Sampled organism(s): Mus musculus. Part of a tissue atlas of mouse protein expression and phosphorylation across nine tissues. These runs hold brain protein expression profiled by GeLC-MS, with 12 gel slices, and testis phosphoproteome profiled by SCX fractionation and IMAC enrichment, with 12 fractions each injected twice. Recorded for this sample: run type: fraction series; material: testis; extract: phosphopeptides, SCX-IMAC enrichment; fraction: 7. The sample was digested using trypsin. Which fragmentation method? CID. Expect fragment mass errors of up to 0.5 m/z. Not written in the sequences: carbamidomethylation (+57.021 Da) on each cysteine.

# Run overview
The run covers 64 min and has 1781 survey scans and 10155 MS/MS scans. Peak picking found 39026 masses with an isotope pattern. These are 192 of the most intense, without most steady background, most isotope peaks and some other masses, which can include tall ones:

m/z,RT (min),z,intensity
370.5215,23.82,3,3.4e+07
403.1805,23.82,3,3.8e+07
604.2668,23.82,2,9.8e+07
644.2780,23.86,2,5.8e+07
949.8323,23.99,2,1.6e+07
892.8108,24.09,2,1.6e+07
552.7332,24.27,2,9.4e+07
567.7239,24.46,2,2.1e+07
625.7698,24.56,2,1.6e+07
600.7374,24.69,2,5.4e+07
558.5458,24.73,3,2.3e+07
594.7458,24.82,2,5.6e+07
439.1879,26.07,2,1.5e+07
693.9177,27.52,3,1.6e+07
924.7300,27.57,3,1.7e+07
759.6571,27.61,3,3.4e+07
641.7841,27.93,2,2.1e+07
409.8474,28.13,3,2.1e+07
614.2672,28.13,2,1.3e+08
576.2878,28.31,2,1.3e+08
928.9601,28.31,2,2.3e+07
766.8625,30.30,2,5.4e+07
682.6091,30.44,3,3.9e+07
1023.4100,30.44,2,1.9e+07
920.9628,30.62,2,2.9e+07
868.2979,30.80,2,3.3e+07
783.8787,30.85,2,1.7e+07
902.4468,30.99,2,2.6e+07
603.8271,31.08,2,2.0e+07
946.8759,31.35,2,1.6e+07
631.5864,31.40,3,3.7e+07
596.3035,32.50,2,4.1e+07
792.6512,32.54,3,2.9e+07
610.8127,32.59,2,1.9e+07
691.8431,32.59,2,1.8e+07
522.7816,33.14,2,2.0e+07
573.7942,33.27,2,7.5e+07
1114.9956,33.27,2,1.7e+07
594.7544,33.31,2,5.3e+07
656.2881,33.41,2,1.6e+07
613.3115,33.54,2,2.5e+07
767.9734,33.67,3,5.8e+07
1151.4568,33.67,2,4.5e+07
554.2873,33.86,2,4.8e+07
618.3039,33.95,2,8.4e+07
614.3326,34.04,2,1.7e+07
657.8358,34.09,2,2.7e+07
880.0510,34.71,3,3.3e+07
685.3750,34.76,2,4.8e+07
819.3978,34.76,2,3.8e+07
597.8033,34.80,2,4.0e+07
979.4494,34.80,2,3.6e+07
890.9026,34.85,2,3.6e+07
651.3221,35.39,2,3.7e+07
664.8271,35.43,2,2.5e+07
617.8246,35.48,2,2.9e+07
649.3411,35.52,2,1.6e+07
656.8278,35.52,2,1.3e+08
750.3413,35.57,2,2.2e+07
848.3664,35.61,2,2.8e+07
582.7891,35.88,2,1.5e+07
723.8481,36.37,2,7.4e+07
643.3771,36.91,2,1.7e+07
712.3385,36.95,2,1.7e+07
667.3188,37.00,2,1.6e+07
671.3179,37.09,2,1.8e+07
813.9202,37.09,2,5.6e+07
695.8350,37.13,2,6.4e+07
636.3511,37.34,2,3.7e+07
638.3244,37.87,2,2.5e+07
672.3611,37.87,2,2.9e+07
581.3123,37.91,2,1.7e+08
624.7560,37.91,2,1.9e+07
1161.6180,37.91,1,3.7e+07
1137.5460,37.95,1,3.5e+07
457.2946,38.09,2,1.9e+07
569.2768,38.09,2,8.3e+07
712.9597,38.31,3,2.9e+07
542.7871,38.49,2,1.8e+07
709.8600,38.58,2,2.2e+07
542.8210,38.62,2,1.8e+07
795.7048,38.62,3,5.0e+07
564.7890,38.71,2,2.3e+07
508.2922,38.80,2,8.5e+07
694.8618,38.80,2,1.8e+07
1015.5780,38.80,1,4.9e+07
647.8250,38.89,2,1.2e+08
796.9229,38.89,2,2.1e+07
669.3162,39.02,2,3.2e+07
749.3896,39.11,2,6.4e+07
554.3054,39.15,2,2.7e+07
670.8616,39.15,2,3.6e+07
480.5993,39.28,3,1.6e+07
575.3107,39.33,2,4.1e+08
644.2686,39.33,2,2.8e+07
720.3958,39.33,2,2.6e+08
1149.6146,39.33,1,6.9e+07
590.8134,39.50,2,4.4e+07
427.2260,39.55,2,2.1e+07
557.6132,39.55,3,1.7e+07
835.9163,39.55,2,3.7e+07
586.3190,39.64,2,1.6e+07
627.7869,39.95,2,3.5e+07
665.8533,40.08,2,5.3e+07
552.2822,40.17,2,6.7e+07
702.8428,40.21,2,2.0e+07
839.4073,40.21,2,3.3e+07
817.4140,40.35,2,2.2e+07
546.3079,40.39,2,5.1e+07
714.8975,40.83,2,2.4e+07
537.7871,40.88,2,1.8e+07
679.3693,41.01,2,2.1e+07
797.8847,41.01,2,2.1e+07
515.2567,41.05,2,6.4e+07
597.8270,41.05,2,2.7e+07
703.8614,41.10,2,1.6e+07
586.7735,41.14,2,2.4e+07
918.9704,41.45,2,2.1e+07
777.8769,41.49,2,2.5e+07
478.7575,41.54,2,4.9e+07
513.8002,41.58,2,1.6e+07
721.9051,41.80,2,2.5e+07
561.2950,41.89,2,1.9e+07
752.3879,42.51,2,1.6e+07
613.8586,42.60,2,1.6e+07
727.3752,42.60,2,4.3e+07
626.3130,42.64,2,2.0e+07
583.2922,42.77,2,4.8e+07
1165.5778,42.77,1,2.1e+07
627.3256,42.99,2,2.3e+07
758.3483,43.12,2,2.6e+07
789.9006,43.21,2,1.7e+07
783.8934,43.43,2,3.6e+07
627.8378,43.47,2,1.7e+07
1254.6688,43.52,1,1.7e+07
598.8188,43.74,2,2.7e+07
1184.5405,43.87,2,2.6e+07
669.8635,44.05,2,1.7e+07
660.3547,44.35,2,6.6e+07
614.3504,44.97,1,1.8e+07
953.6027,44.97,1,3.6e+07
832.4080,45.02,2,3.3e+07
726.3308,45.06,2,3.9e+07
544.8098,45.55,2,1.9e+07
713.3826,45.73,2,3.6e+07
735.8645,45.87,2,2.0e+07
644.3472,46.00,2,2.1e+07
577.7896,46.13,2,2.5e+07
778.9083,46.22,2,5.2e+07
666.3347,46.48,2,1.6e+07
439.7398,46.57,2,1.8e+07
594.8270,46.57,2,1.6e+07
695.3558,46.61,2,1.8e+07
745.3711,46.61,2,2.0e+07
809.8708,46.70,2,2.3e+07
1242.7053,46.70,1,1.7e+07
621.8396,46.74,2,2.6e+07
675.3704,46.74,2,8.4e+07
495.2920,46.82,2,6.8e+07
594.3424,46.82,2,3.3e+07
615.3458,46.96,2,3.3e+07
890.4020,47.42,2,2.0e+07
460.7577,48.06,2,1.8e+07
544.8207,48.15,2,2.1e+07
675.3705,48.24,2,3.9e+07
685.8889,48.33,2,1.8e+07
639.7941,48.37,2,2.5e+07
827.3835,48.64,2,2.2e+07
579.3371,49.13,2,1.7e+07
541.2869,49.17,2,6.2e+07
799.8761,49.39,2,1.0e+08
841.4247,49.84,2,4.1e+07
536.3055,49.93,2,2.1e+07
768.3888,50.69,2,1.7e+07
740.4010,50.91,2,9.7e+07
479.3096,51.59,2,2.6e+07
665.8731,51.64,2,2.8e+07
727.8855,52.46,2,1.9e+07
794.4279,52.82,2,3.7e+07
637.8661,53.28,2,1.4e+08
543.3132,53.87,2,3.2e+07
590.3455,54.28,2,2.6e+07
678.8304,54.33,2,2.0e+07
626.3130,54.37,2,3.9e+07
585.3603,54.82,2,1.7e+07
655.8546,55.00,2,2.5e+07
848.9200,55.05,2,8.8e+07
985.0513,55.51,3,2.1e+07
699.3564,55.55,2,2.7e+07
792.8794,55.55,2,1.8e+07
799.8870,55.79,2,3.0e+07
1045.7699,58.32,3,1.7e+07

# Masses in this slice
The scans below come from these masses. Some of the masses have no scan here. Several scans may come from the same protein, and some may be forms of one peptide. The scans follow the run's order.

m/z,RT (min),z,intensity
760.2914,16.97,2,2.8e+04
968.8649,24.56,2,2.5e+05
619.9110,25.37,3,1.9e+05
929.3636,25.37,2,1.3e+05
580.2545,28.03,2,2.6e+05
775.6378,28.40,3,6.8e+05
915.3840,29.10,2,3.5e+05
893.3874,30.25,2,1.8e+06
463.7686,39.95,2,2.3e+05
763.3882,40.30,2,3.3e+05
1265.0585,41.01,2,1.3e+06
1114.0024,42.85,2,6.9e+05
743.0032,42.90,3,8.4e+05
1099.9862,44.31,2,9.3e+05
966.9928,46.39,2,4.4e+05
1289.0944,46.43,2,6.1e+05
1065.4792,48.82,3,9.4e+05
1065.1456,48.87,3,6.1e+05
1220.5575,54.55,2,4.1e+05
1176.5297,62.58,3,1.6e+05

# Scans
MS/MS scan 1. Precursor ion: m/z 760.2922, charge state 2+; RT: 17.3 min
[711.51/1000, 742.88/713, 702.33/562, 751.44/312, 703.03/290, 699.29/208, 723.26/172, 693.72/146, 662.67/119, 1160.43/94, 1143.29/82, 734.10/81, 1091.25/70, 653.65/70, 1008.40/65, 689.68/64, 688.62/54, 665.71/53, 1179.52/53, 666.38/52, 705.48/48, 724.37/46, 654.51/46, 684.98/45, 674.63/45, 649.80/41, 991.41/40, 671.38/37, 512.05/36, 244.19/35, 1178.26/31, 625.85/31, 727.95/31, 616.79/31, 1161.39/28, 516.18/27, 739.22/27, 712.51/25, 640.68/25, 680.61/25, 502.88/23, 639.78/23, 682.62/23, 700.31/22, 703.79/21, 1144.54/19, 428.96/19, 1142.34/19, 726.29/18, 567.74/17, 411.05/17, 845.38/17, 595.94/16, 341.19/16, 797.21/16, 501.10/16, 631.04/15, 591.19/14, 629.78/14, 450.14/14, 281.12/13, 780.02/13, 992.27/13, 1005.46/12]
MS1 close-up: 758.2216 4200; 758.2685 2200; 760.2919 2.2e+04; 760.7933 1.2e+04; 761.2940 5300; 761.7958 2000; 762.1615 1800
Peptide candidates:
#1 NGGMRNS(+79.97)PNTS(+79.97)PK (0.85)
#2 NGGMRNS(+79.97)PNT(+79.97)SPK (0.10)
The fragments leave the site open.
Assigned peaks (best match):
244.19 y2
502.88 y8 2+
512.05 y4
516.18 b5
625.85 y11-H3PO4 2+
699.29 b7-H3PO4
700.31 b7-H3PO4 iso1
703.03 y12 2+
711.51 parent-H3PO4 2+
723.26 y6
724.37 y6 iso1
751.44 parent-H2O 2+
991.41 b9-NH3
992.27 b9-NH3 iso1
1008.40 b9
1091.25 b10-H2O
1143.29 y9-NH3
1160.43 y9
1161.39 y9 iso1
1178.26 b11-H3PO4

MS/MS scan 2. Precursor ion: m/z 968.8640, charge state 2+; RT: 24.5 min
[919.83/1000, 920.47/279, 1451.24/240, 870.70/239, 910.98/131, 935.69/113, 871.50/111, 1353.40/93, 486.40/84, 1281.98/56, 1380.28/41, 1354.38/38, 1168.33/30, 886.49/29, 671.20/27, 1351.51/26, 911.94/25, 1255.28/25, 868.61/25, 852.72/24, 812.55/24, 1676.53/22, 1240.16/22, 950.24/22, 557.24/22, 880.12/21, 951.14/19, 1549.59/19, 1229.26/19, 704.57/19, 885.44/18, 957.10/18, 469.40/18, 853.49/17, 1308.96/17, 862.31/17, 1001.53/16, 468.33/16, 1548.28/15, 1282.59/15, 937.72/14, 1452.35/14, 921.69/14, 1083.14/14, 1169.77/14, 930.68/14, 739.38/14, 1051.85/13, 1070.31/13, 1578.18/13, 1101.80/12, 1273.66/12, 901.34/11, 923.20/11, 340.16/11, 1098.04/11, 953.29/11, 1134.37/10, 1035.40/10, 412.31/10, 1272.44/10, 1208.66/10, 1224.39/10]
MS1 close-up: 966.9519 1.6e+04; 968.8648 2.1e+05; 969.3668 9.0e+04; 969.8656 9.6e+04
Peptide candidates:
#1 SKGDS(+79.97)DVS(+79.97)DEEAAPQNK (0.50)
#2 S(+79.97)KGDSDVS(+79.97)DEEAAPQNK (0.45)
The fragments leave the site open.
Assigned peaks (best match):
486.40 y4
557.24 y5
671.20 b7-H3PO4
812.55 y15-H3PO4 2+
868.61 y8-H2O
886.49 y8
919.83 parent-H3PO4 2+
953.29 b9-H3PO4
1168.33 y10
1353.40 b13-H3PO4
1354.38 b13-H3PO4 iso1
1380.28 b12
1451.24 b13
1452.35 b13 iso1
1676.53 b15

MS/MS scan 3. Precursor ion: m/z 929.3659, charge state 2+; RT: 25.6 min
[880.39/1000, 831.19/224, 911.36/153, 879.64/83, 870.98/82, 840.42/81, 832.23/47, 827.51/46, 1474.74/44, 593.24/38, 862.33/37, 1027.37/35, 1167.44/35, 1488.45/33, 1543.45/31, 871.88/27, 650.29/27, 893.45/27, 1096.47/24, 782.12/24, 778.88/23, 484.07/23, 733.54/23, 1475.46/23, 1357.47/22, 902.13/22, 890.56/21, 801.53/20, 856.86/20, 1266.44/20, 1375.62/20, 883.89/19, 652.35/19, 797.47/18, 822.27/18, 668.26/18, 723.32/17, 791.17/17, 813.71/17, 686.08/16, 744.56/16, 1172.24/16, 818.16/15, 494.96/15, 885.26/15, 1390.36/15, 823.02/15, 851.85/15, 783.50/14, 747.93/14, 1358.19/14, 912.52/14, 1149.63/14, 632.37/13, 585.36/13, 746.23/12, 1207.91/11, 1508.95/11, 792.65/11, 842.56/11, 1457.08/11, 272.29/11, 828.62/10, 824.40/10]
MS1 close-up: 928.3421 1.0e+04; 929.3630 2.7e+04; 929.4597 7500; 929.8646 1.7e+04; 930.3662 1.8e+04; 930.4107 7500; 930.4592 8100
Peptide candidates:
#1 (-17.03)-QHYQKETES(+79.97)APGS(+79.97)PR (0.98)
Assigned peaks:
593.24 y5
650.29 b5-H2O
831.19 y7
832.23 y7 iso1
862.33 y8-H3PO4
880.39 parent-H3PO4 2+
1027.37 b8
1096.47 b9-H3PO4
1167.44 b10-H3PO4
1488.45 b13-H3PO4

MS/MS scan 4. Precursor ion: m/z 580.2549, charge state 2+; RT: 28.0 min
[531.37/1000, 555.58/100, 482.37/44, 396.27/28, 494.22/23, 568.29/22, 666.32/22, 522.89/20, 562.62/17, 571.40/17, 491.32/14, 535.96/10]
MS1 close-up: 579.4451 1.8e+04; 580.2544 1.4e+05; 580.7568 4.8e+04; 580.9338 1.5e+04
Peptide candidates:
#1 GRVT(+79.97)PNLS(+79.97)R (0.60)
Assigned peaks:
396.27 b4-H3PO4
494.22 b4
531.37 parent-H3PO4 2+
568.29 y5-H3PO4
666.32 y5

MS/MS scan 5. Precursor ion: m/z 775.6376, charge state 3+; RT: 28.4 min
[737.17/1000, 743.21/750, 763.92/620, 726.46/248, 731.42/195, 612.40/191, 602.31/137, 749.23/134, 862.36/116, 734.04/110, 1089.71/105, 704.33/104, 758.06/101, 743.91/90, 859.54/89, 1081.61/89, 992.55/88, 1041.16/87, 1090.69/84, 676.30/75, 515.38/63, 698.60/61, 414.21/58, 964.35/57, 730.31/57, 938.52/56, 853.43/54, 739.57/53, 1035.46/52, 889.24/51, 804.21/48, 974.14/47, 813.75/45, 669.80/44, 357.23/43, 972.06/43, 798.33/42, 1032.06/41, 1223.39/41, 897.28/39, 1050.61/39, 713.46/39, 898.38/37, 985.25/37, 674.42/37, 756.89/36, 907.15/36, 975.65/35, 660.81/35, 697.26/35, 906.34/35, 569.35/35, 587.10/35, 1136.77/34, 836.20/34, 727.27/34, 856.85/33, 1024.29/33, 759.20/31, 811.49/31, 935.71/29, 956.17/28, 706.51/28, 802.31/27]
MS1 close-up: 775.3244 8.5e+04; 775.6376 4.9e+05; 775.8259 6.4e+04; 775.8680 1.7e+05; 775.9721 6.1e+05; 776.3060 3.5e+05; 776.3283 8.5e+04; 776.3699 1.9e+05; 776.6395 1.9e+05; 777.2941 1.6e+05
Peptide candidates:
#1 KPVS(+79.97)ENS(+79.97)CSSDDEQSTGPIK (0.35)
#2 KPVS(+79.97)ENSCS(+79.97)SDDEQSTGPIK (0.15)
#3 KPVSENS(+79.97)CS(+79.97)SDDEQSTGPIK (0.15)
#4 KPVS(+79.97)ENSCSS(+79.97)DDEQSTGPIK (0.15)
The fragments leave the site open.
Assigned peaks (best match):
357.23 y3
414.21 y4
515.38 y5
602.31 y6
676.30 b11 2+
730.31 y7
734.04 b12 2+
743.21 parent-H3PO4 3+
749.23 b13-H3PO4 2+
798.33 b13 2+
856.85 b15-H3PO4 2+
859.54 y8
862.36 b14 2+
964.35 b8-H3PO4
1041.16 b19-H3PO4 2+
1089.71 y10 or b19 2+

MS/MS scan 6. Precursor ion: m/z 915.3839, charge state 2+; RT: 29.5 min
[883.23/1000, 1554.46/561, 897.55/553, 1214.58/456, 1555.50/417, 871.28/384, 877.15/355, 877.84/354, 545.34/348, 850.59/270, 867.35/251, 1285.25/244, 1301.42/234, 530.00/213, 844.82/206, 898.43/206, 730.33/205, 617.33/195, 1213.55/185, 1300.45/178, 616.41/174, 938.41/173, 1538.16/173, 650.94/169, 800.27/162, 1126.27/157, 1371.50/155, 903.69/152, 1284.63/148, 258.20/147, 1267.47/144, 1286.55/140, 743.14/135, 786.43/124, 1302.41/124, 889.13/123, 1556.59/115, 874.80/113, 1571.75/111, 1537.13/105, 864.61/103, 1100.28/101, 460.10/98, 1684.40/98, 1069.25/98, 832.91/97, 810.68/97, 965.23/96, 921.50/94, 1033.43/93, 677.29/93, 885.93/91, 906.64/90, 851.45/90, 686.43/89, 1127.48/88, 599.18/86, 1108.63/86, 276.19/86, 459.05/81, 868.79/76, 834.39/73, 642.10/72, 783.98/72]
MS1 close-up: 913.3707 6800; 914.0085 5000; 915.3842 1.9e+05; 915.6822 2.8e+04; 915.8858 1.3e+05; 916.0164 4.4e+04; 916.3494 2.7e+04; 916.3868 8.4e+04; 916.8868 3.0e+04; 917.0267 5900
Peptide candidates:
#1 (+42.01)-SEAEASSGMAHNAGPDEK (0.99)
Assigned peaks:
258.20 y2-H2O
276.19 y2
459.05 b4
530.00 b5
545.34 y5
599.18 b6-H2O or y6-NH3
616.41 y6
617.33 b6
642.10 y13-H2O 2+
650.94 y13 2+
686.43 y14 2+ or b7-H2O
730.33 y7
743.14 b8-H2O
786.43 y16 2+
867.35 y8
906.64 parent-H2O 2+
938.41 y9
1069.25 y10
1100.28 b11
1126.27 y11
1213.55 y12
1214.58 b12
1267.47 b13-H2O
1300.45 y13
1371.50 y14
1554.46 b16
1555.50 b16 iso1
1571.75 y16

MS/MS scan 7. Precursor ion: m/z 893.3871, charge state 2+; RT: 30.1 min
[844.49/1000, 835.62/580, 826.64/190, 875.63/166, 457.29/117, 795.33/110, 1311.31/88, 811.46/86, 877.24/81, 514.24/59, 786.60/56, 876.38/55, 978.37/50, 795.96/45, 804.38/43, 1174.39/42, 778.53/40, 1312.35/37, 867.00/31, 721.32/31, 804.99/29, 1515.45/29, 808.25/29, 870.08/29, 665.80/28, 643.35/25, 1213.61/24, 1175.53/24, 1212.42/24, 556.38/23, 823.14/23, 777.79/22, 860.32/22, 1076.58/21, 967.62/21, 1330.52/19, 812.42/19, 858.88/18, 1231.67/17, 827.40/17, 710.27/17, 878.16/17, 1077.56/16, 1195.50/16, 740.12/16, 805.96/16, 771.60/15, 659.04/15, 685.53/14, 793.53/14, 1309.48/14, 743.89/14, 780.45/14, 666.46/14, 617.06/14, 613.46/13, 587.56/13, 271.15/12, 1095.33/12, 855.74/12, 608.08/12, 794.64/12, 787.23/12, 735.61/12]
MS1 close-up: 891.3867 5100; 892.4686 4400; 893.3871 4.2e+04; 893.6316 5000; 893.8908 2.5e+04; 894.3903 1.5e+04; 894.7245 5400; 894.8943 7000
Peptide candidates:
#1 RNSSS(+79.97)PVS(+79.97)PASVPGQR (0.75)
#2 RNSS(+79.97)SPVS(+79.97)PASVPGQR (0.15)
#3 RNS(+79.97)SSPVS(+79.97)PASVPGQR (0.05)
The fragments leave the site open.
Assigned peaks (best match):
457.29 y4
514.24 b5-H3PO4
556.38 y5
643.35 y6
710.27 b7-H3PO4
808.25 b7
811.46 y8
812.42 y8 iso1
844.49 parent-H3PO4 2+
877.24 b8-H3PO4
878.16 b8-H3PO4 iso1
978.37 y9
1076.58 y11-H3PO4
1077.56 y11-H3PO4 iso1
1174.39 y11
1175.53 y11 iso1
1212.42 b11-H2O
1311.31 b12-H2O
1330.52 y13-H3PO4
1515.45 y14

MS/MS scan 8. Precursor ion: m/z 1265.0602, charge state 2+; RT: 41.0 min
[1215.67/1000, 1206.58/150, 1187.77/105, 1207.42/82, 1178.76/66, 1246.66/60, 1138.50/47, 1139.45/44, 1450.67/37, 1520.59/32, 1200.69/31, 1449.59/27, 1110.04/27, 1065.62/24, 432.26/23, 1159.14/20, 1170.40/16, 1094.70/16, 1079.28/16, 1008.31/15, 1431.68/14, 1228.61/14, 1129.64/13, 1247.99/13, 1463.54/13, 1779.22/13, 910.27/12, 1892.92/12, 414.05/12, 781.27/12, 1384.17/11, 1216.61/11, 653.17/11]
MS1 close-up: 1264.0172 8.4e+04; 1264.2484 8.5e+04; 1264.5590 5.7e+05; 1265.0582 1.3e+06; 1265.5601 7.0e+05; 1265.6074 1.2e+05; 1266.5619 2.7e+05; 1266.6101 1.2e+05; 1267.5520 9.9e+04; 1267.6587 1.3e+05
Peptide candidates:
#1 GPGERSS(+79.97)QEAPSAEAGFATADLSGR as its M+1 isotope (0.50)
#2 GPGERS(+79.97)SQEAPSAEAGFATADLSGR as its M+1 isotope (0.40)
The fragments leave the site open.
Assigned peaks (best match):
432.26 y4
653.17 b7-H3PO4
781.27 b8-H3PO4
910.27 b9-H3PO4
1008.31 b9
1065.62 y11
1110.04 y22-H3PO4 2+
1138.50 y23-H3PO4 2+
1187.77 y23 2+
1215.67 parent-H3PO4 2+
1449.59 y15
1463.54 b14
1520.59 y16

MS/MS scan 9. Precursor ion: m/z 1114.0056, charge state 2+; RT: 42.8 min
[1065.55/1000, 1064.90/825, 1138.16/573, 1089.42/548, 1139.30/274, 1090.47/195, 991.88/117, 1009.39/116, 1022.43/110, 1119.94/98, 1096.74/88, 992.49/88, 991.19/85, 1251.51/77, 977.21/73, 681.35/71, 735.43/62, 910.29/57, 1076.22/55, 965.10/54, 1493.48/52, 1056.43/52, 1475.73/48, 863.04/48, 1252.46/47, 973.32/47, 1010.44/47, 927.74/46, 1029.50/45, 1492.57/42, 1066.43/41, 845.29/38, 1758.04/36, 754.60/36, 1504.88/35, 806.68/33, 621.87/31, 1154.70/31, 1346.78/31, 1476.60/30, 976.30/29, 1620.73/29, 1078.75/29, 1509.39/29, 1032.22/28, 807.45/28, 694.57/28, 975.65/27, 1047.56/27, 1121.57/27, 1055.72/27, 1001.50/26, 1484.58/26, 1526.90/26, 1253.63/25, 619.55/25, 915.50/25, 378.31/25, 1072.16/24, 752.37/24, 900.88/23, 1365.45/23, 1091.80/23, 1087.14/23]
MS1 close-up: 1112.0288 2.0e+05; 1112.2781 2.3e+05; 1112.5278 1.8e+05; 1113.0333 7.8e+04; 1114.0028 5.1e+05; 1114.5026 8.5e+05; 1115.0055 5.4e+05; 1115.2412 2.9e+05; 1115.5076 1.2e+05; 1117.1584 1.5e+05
Peptide candidates:
#1 ALGS(+79.97)PTKQLLPCEMACNEK (0.90)
#2 ALGSPT(+79.97)KQLLPCEMACNEK (0.05)
The fragments leave the site open.
Assigned peaks (best match):
752.37 y6
845.29 b8-H2O
991.88 b18-H3PO4 2+
1022.43 y17 2+
1029.50 y18-H3PO4 2+
1064.90 parent-H3PO4 2+
1089.42 b10
1090.47 b10 iso1
1138.16 y9
1139.30 y9 iso1
1251.51 y10
1252.46 y10 iso1
1346.78 b12
1492.57 y12
1620.73 y13

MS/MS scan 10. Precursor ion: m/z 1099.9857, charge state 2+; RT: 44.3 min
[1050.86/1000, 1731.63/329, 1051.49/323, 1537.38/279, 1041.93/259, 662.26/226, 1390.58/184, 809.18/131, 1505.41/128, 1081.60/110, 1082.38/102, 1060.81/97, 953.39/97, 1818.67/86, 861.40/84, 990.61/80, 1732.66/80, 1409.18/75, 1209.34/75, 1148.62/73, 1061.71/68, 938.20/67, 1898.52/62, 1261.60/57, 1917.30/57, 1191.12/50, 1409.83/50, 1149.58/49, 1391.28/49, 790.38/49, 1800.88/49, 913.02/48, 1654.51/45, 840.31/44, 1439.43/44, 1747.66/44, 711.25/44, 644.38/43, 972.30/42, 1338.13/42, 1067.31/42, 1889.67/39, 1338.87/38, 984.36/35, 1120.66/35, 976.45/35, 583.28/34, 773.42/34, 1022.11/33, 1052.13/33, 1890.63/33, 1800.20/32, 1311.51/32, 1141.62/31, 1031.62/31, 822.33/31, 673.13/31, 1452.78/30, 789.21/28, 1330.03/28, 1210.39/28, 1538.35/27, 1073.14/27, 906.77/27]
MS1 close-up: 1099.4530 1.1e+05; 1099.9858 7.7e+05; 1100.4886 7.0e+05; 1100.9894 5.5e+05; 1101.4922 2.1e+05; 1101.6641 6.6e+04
Peptide candidates:
#1 HYS(+79.97)PEDELSAEAQPIAAYK (0.99)
Assigned peaks:
644.38 y6-H2O
662.26 y6
711.25 b6-H3PO4
773.42 y7-NH3
790.38 y7
809.18 b6
840.31 b7-H3PO4
861.40 y8
938.20 b7
953.39 b8-H3PO4
972.30 y9-H2O
990.61 y9
1050.86 parent-H3PO4 2+
1148.62 y11
1149.58 y11 iso1
1209.34 b10
1210.39 b10 iso1
1261.60 y12
1311.51 b12-H3PO4
1390.58 y13
1391.28 b12-H2O
1439.43 b13-H3PO4
1505.41 y14
1537.38 b13
1538.35 b13 iso1
1731.63 y16
1732.66 y16 iso1
1747.66 b15
1800.88 y17-H3PO4
1818.67 b16
1889.67 b17
1890.63 b17 iso1

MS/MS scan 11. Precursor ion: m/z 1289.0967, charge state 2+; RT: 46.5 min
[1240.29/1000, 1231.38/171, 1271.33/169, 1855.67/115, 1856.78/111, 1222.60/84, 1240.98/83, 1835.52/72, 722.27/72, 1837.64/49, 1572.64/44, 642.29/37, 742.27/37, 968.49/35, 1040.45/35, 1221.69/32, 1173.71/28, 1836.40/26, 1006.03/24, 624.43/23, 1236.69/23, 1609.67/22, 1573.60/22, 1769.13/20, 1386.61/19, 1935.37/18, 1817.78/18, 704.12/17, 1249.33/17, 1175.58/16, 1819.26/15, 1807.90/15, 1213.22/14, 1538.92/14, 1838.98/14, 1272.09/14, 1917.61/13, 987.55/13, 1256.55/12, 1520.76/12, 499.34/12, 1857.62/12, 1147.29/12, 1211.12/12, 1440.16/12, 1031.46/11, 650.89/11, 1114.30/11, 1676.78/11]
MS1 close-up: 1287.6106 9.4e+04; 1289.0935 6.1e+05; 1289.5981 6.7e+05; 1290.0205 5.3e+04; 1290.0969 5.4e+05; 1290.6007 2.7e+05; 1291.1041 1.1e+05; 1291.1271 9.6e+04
Peptide candidates:
#1 SRS(+79.97)PVDSPVPASMFAPEPSSPGAAR (0.65)
#2 S(+79.97)RSPVDSPVPASMFAPEPSSPGAAR (0.10)
#3 SRSPVDS(+79.97)PVPASMFAPEPSSPGAAR (0.10)
The fragments leave the site open.
Assigned peaks (best match):
624.43 b6-H3PO4
722.27 b6
742.27 y8
968.49 y10
1173.71 b11
1236.69 y24-H2O 2+
1240.29 parent-H3PO4 2+
1572.64 y16
1573.60 y16 iso1
1609.67 b15
1855.67 y19
1856.78 y19 iso1

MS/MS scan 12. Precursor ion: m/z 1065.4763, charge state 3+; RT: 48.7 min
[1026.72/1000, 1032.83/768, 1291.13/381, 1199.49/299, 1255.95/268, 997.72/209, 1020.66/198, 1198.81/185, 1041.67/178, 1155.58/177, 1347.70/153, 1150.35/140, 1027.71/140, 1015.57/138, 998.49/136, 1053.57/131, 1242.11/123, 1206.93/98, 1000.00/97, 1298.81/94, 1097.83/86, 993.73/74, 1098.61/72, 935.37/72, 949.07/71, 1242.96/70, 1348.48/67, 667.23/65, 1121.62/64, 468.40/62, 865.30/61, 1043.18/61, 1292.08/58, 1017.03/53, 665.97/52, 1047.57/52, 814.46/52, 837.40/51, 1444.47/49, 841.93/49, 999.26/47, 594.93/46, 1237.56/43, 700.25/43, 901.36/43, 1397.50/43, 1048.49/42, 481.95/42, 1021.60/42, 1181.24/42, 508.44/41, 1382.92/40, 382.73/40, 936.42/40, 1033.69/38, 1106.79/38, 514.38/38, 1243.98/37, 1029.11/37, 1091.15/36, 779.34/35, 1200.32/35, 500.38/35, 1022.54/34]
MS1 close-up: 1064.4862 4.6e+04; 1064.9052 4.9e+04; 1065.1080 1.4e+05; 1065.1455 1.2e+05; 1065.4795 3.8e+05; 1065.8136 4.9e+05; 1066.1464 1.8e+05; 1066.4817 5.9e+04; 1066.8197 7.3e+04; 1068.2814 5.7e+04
Peptide candidates:
#1 EVGDVIALSDISPSGAADHS(+79.97)QEPS(+79.97)PVGSRR as its M+1 isotope (0.50)
#2 EVGDVIALSDISPS(+79.97)GAADHSQEPS(+79.97)PVGSRR as its M+1 isotope (0.15)
#3 EVGDVIALSDISPSGAADHSQEPS(+79.97)PVGS(+79.97)RR as its M+1 isotope (0.10)
#4 EVGDVIALSDISPSGAADHS(+79.97)QEPSPVGS(+79.97)RR as its M+1 isotope (0.05)
The fragments leave the site open.
Assigned peaks (best match):
468.40 y8 2+
779.34 b8-H2O
935.37 y8
936.42 y8 iso1
949.07 y18-H3PO4 2+
997.72 y18 2+
1032.83 parent-H3PO4 3+
1041.67 y19 2+
1097.83 y20 2+
1106.79 y21-H3PO4 2+
1150.35 y22-H3PO4 2+
1155.58 y21 2+
1198.81 y22 2+
1206.93 y23-H3PO4 2+
1242.11 y24-H3PO4 2+
1255.95 y23 2+
1291.13 y24 2+
1298.81 y25-H3PO4 2+
1347.70 y25 2+

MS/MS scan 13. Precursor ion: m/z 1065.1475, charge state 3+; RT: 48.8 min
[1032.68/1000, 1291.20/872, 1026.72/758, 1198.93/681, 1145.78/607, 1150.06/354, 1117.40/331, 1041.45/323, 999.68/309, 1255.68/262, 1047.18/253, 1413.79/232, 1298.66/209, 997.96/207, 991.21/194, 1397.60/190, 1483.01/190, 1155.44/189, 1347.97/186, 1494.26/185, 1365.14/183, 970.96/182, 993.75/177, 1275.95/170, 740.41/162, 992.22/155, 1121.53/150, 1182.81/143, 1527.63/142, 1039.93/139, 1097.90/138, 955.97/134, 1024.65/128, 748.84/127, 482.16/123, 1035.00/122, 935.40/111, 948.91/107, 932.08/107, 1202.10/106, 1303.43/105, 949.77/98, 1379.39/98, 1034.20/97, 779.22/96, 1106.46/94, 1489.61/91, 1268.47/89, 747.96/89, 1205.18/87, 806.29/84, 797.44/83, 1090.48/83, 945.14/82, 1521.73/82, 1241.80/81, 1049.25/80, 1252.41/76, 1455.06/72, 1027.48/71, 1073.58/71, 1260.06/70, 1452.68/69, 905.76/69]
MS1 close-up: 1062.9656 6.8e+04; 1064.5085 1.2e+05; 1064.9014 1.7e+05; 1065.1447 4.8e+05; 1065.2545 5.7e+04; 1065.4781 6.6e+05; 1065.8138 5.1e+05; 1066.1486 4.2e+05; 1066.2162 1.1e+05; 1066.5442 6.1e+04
Peptide candidates:
#1 EVGDVIALSDISPSGAADHS(+79.97)QEPS(+79.97)PVGSRR (0.55)
#2 EVGDVIALSDISPSGAADHSQEPS(+79.97)PVGS(+79.97)RR (0.25)
#3 EVGDVIALSDISPSGAADHS(+79.97)QEPSPVGS(+79.97)RR (0.15)
The fragments leave the site open.
Assigned peaks (best match):
482.16 b5-H2O
740.41 y7-H3PO4
748.84 y12 2+
797.44 b8
806.29 y13 2+
905.76 y16 2+
932.08 y26 3+
935.40 y8
997.96 y18 2+
999.68 b10
1032.68 parent-H3PO4 3+
1041.45 y19 2+
1049.25 y20-H3PO4 2+
1097.90 y20 2+
1106.46 y21-H3PO4 2+
1150.06 y22-H3PO4 2+
1155.44 y21 2+
1198.93 y22 2+
1255.68 y23 2+
1291.20 y24 2+
1298.66 y25-H3PO4 2+
1347.97 y25 2+ or y26-H3PO4 2+
1397.60 y26 2+
1455.06 y27 2+
1483.01 y28 2+

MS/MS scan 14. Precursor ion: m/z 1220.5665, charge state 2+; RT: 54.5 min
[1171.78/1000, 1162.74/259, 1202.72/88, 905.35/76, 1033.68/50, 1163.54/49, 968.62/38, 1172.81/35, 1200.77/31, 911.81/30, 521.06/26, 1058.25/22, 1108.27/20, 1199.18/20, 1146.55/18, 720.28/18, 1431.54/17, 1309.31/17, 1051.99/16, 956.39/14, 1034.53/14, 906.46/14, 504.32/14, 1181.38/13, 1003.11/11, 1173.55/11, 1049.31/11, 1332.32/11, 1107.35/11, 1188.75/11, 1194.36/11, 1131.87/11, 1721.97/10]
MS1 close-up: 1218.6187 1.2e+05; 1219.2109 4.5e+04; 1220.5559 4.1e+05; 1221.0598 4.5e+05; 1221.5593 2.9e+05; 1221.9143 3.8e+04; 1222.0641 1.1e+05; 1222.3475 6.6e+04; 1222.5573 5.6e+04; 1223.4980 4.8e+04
Peptide candidates:
#1 (-17.03)-QVQS(+79.97)LTCEVDALKGTNESLER (0.70)
#2 (-17.03)-QVQSLT(+79.97)CEVDALKGTNESLER (0.20)
The fragments leave the site open.
Assigned peaks (best match):
504.32 y4
521.06 b5-H3PO4
905.35 y8
906.46 y8 iso1
911.81 y16 2+
1033.68 y9
1034.53 y9 iso1
1108.27 b9
1171.78 parent-H3PO4 2+
1200.77 y11-NH3

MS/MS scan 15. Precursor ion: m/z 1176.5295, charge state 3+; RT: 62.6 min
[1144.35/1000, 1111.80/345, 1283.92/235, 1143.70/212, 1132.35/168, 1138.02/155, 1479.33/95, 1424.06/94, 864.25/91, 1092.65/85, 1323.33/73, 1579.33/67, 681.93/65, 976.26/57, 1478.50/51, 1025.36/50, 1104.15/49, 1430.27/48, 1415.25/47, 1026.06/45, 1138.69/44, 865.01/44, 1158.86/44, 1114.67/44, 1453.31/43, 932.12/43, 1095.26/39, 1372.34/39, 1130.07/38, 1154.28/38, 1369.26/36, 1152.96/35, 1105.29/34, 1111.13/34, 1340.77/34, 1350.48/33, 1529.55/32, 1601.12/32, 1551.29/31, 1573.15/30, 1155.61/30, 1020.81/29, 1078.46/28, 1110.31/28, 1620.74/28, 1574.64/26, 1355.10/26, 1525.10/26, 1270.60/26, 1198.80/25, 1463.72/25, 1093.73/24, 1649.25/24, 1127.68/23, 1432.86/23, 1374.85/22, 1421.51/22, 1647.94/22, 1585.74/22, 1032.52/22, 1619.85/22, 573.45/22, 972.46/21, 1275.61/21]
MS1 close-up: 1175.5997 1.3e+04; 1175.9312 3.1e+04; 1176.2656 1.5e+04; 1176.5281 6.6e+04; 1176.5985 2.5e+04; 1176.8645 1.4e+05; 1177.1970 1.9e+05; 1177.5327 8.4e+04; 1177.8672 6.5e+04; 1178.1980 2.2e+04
Peptide candidates:
#1 RGS(+79.97)WDS(+79.97)LPDTSSTDRLDSVSIGSFLDTVTPR (0.25)
#2 RGS(+79.97)WDSLPDTS(+79.97)STDRLDSVSIGSFLDTVTPR (0.15)
#3 RGS(+79.97)WDSLPDTSS(+79.97)TDRLDSVSIGSFLDTVTPR (0.15)
#4 RGS(+79.97)WDSLPDTSST(+79.97)DRLDSVSIGSFLDTVTPR (0.05)
The fragments leave the site open.
Assigned peaks (best match):
681.93 b5
864.25 b7-H3PO4
976.26 b17-H3PO4 2+
1025.36 b17 2+
1092.65 y10
1093.73 y10 iso1
1144.35 parent-H3PO4 3+
1283.92 y24 2+
1424.06 y26 2+
1478.50 y14
1479.33 b27-H3PO4 2+
1525.10 y28-H3PO4 2+

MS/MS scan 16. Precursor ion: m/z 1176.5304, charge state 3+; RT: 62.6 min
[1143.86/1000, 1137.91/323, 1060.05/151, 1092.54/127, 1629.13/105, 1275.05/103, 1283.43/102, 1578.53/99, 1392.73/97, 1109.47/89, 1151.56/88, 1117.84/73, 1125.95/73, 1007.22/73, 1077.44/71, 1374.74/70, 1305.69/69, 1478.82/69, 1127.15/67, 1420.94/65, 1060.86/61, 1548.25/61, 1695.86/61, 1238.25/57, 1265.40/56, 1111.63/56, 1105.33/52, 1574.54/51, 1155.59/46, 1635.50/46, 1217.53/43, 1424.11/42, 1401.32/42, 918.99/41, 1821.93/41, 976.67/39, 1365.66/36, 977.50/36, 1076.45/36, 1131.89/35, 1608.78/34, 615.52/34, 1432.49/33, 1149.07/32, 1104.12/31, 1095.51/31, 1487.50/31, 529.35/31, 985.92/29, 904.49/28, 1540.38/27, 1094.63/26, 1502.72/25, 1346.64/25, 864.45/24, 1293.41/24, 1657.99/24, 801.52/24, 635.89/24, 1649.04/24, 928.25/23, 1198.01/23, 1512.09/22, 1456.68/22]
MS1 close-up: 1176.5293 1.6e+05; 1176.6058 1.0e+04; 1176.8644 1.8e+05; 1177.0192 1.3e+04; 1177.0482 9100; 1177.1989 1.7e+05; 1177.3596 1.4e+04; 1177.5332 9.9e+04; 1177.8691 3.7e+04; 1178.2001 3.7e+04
Peptide candidates:
#1 RGS(+79.97)WDSLPDT(+79.97)SSTDRLDSVSIGSFLDTVTPR (0.15)
#2 RGS(+79.97)WDSLPDTSS(+79.97)TDRLDSVSIGSFLDTVTPR (0.15)
#3 RGS(+79.97)WDSLPDTS(+79.97)STDRLDSVSIGSFLDTVTPR (0.15)
#4 RGS(+79.97)WDS(+79.97)LPDTSSTDRLDSVSIGSFLDTVTPR (0.15)
The fragments leave the site open.
Assigned peaks (best match):
801.52 y7
918.99 b16-H3PO4 2+
976.67 b17-H3PO4 2+
1060.05 b18-H2O 2+
1076.45 b9-H2O
1077.44 b9-NH3
1092.54 y10
1109.47 b19-H2O 2+
1143.86 parent-H3PO4 3+
1198.01 b22-H3PO4 2+
1217.53 y22 2+
1275.05 y23 2+
1478.82 y14
1578.53 b28 2+
1608.78 y29-H3PO4 2+
1629.13 b29 2+
1657.99 y29 2+

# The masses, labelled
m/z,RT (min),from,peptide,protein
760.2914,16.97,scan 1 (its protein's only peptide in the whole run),NGGMRNS(+79.97)PNTS(+79.97)PK (site uncertain),Kcnma1 (rests on one peptide)
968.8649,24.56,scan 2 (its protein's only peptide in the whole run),SKGDS(+79.97)DVS(+79.97)DEEAAPQNK (site uncertain),Zc3h13 (rests on one peptide)
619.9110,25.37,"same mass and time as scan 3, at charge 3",(-17.03)-QHYQKETES(+79.97)APGS(+79.97)PR,Larp1
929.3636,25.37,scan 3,(-17.03)-QHYQKETES(+79.97)APGS(+79.97)PR,Larp1
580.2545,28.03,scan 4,GRVT(+79.97)PNLS(+79.97)R (uncertain),"Gramd1a, if the peptide is right"
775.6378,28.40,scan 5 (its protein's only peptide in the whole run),KPVS(+79.97)ENS(+79.97)CSSDDEQSTGPIK (only a guess),"Zfc3h1, if the peptide is right (rests on one peptide)"
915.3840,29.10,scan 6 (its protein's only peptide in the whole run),(+42.01)-SEAEASSGMAHNAGPDEK,Tktl1 (rests on one peptide)
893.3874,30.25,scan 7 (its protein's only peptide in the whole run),RNSSS(+79.97)PVS(+79.97)PASVPGQR (site uncertain),Irf2bpl (rests on one peptide)
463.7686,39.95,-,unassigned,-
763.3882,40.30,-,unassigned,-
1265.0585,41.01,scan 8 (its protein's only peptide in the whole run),GPGERSS(+79.97)QEAPSAEAGFATADLSGR as its M+1 isotope (site uncertain),Coprs (rests on one peptide)
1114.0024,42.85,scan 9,ALGS(+79.97)PTKQLLPCEMACNEK (site uncertain),Nans
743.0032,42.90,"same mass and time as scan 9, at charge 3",ALGS(+79.97)PTKQLLPCEMACNEK (site uncertain),Nans
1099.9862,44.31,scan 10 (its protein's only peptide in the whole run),HYS(+79.97)PEDELSAEAQPIAAYK,Aak1 (rests on one peptide)
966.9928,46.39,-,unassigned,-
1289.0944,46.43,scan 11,SRS(+79.97)PVDSPVPASMFAPEPSSPGAAR (site uncertain),Gtpbp1
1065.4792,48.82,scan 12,EVGDVIALSDISPSGAADHS(+79.97)QEPS(+79.97)PVGSRR as its M+1 isotope (site uncertain),Gramd1a
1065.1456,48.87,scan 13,EVGDVIALSDISPSGAADHS(+79.97)QEPS(+79.97)PVGSRR (site uncertain),Gramd1a
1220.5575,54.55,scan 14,(-17.03)-QVQS(+79.97)LTCEVDALKGTNESLER (site uncertain),Vim
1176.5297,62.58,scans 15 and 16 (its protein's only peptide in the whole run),RGS(+79.97)WDS(+79.97)LPDTSSTDRLDSVSIGSFLDTVTPR (only a guess),"Lurap1, if the peptide is right (rests on one peptide)"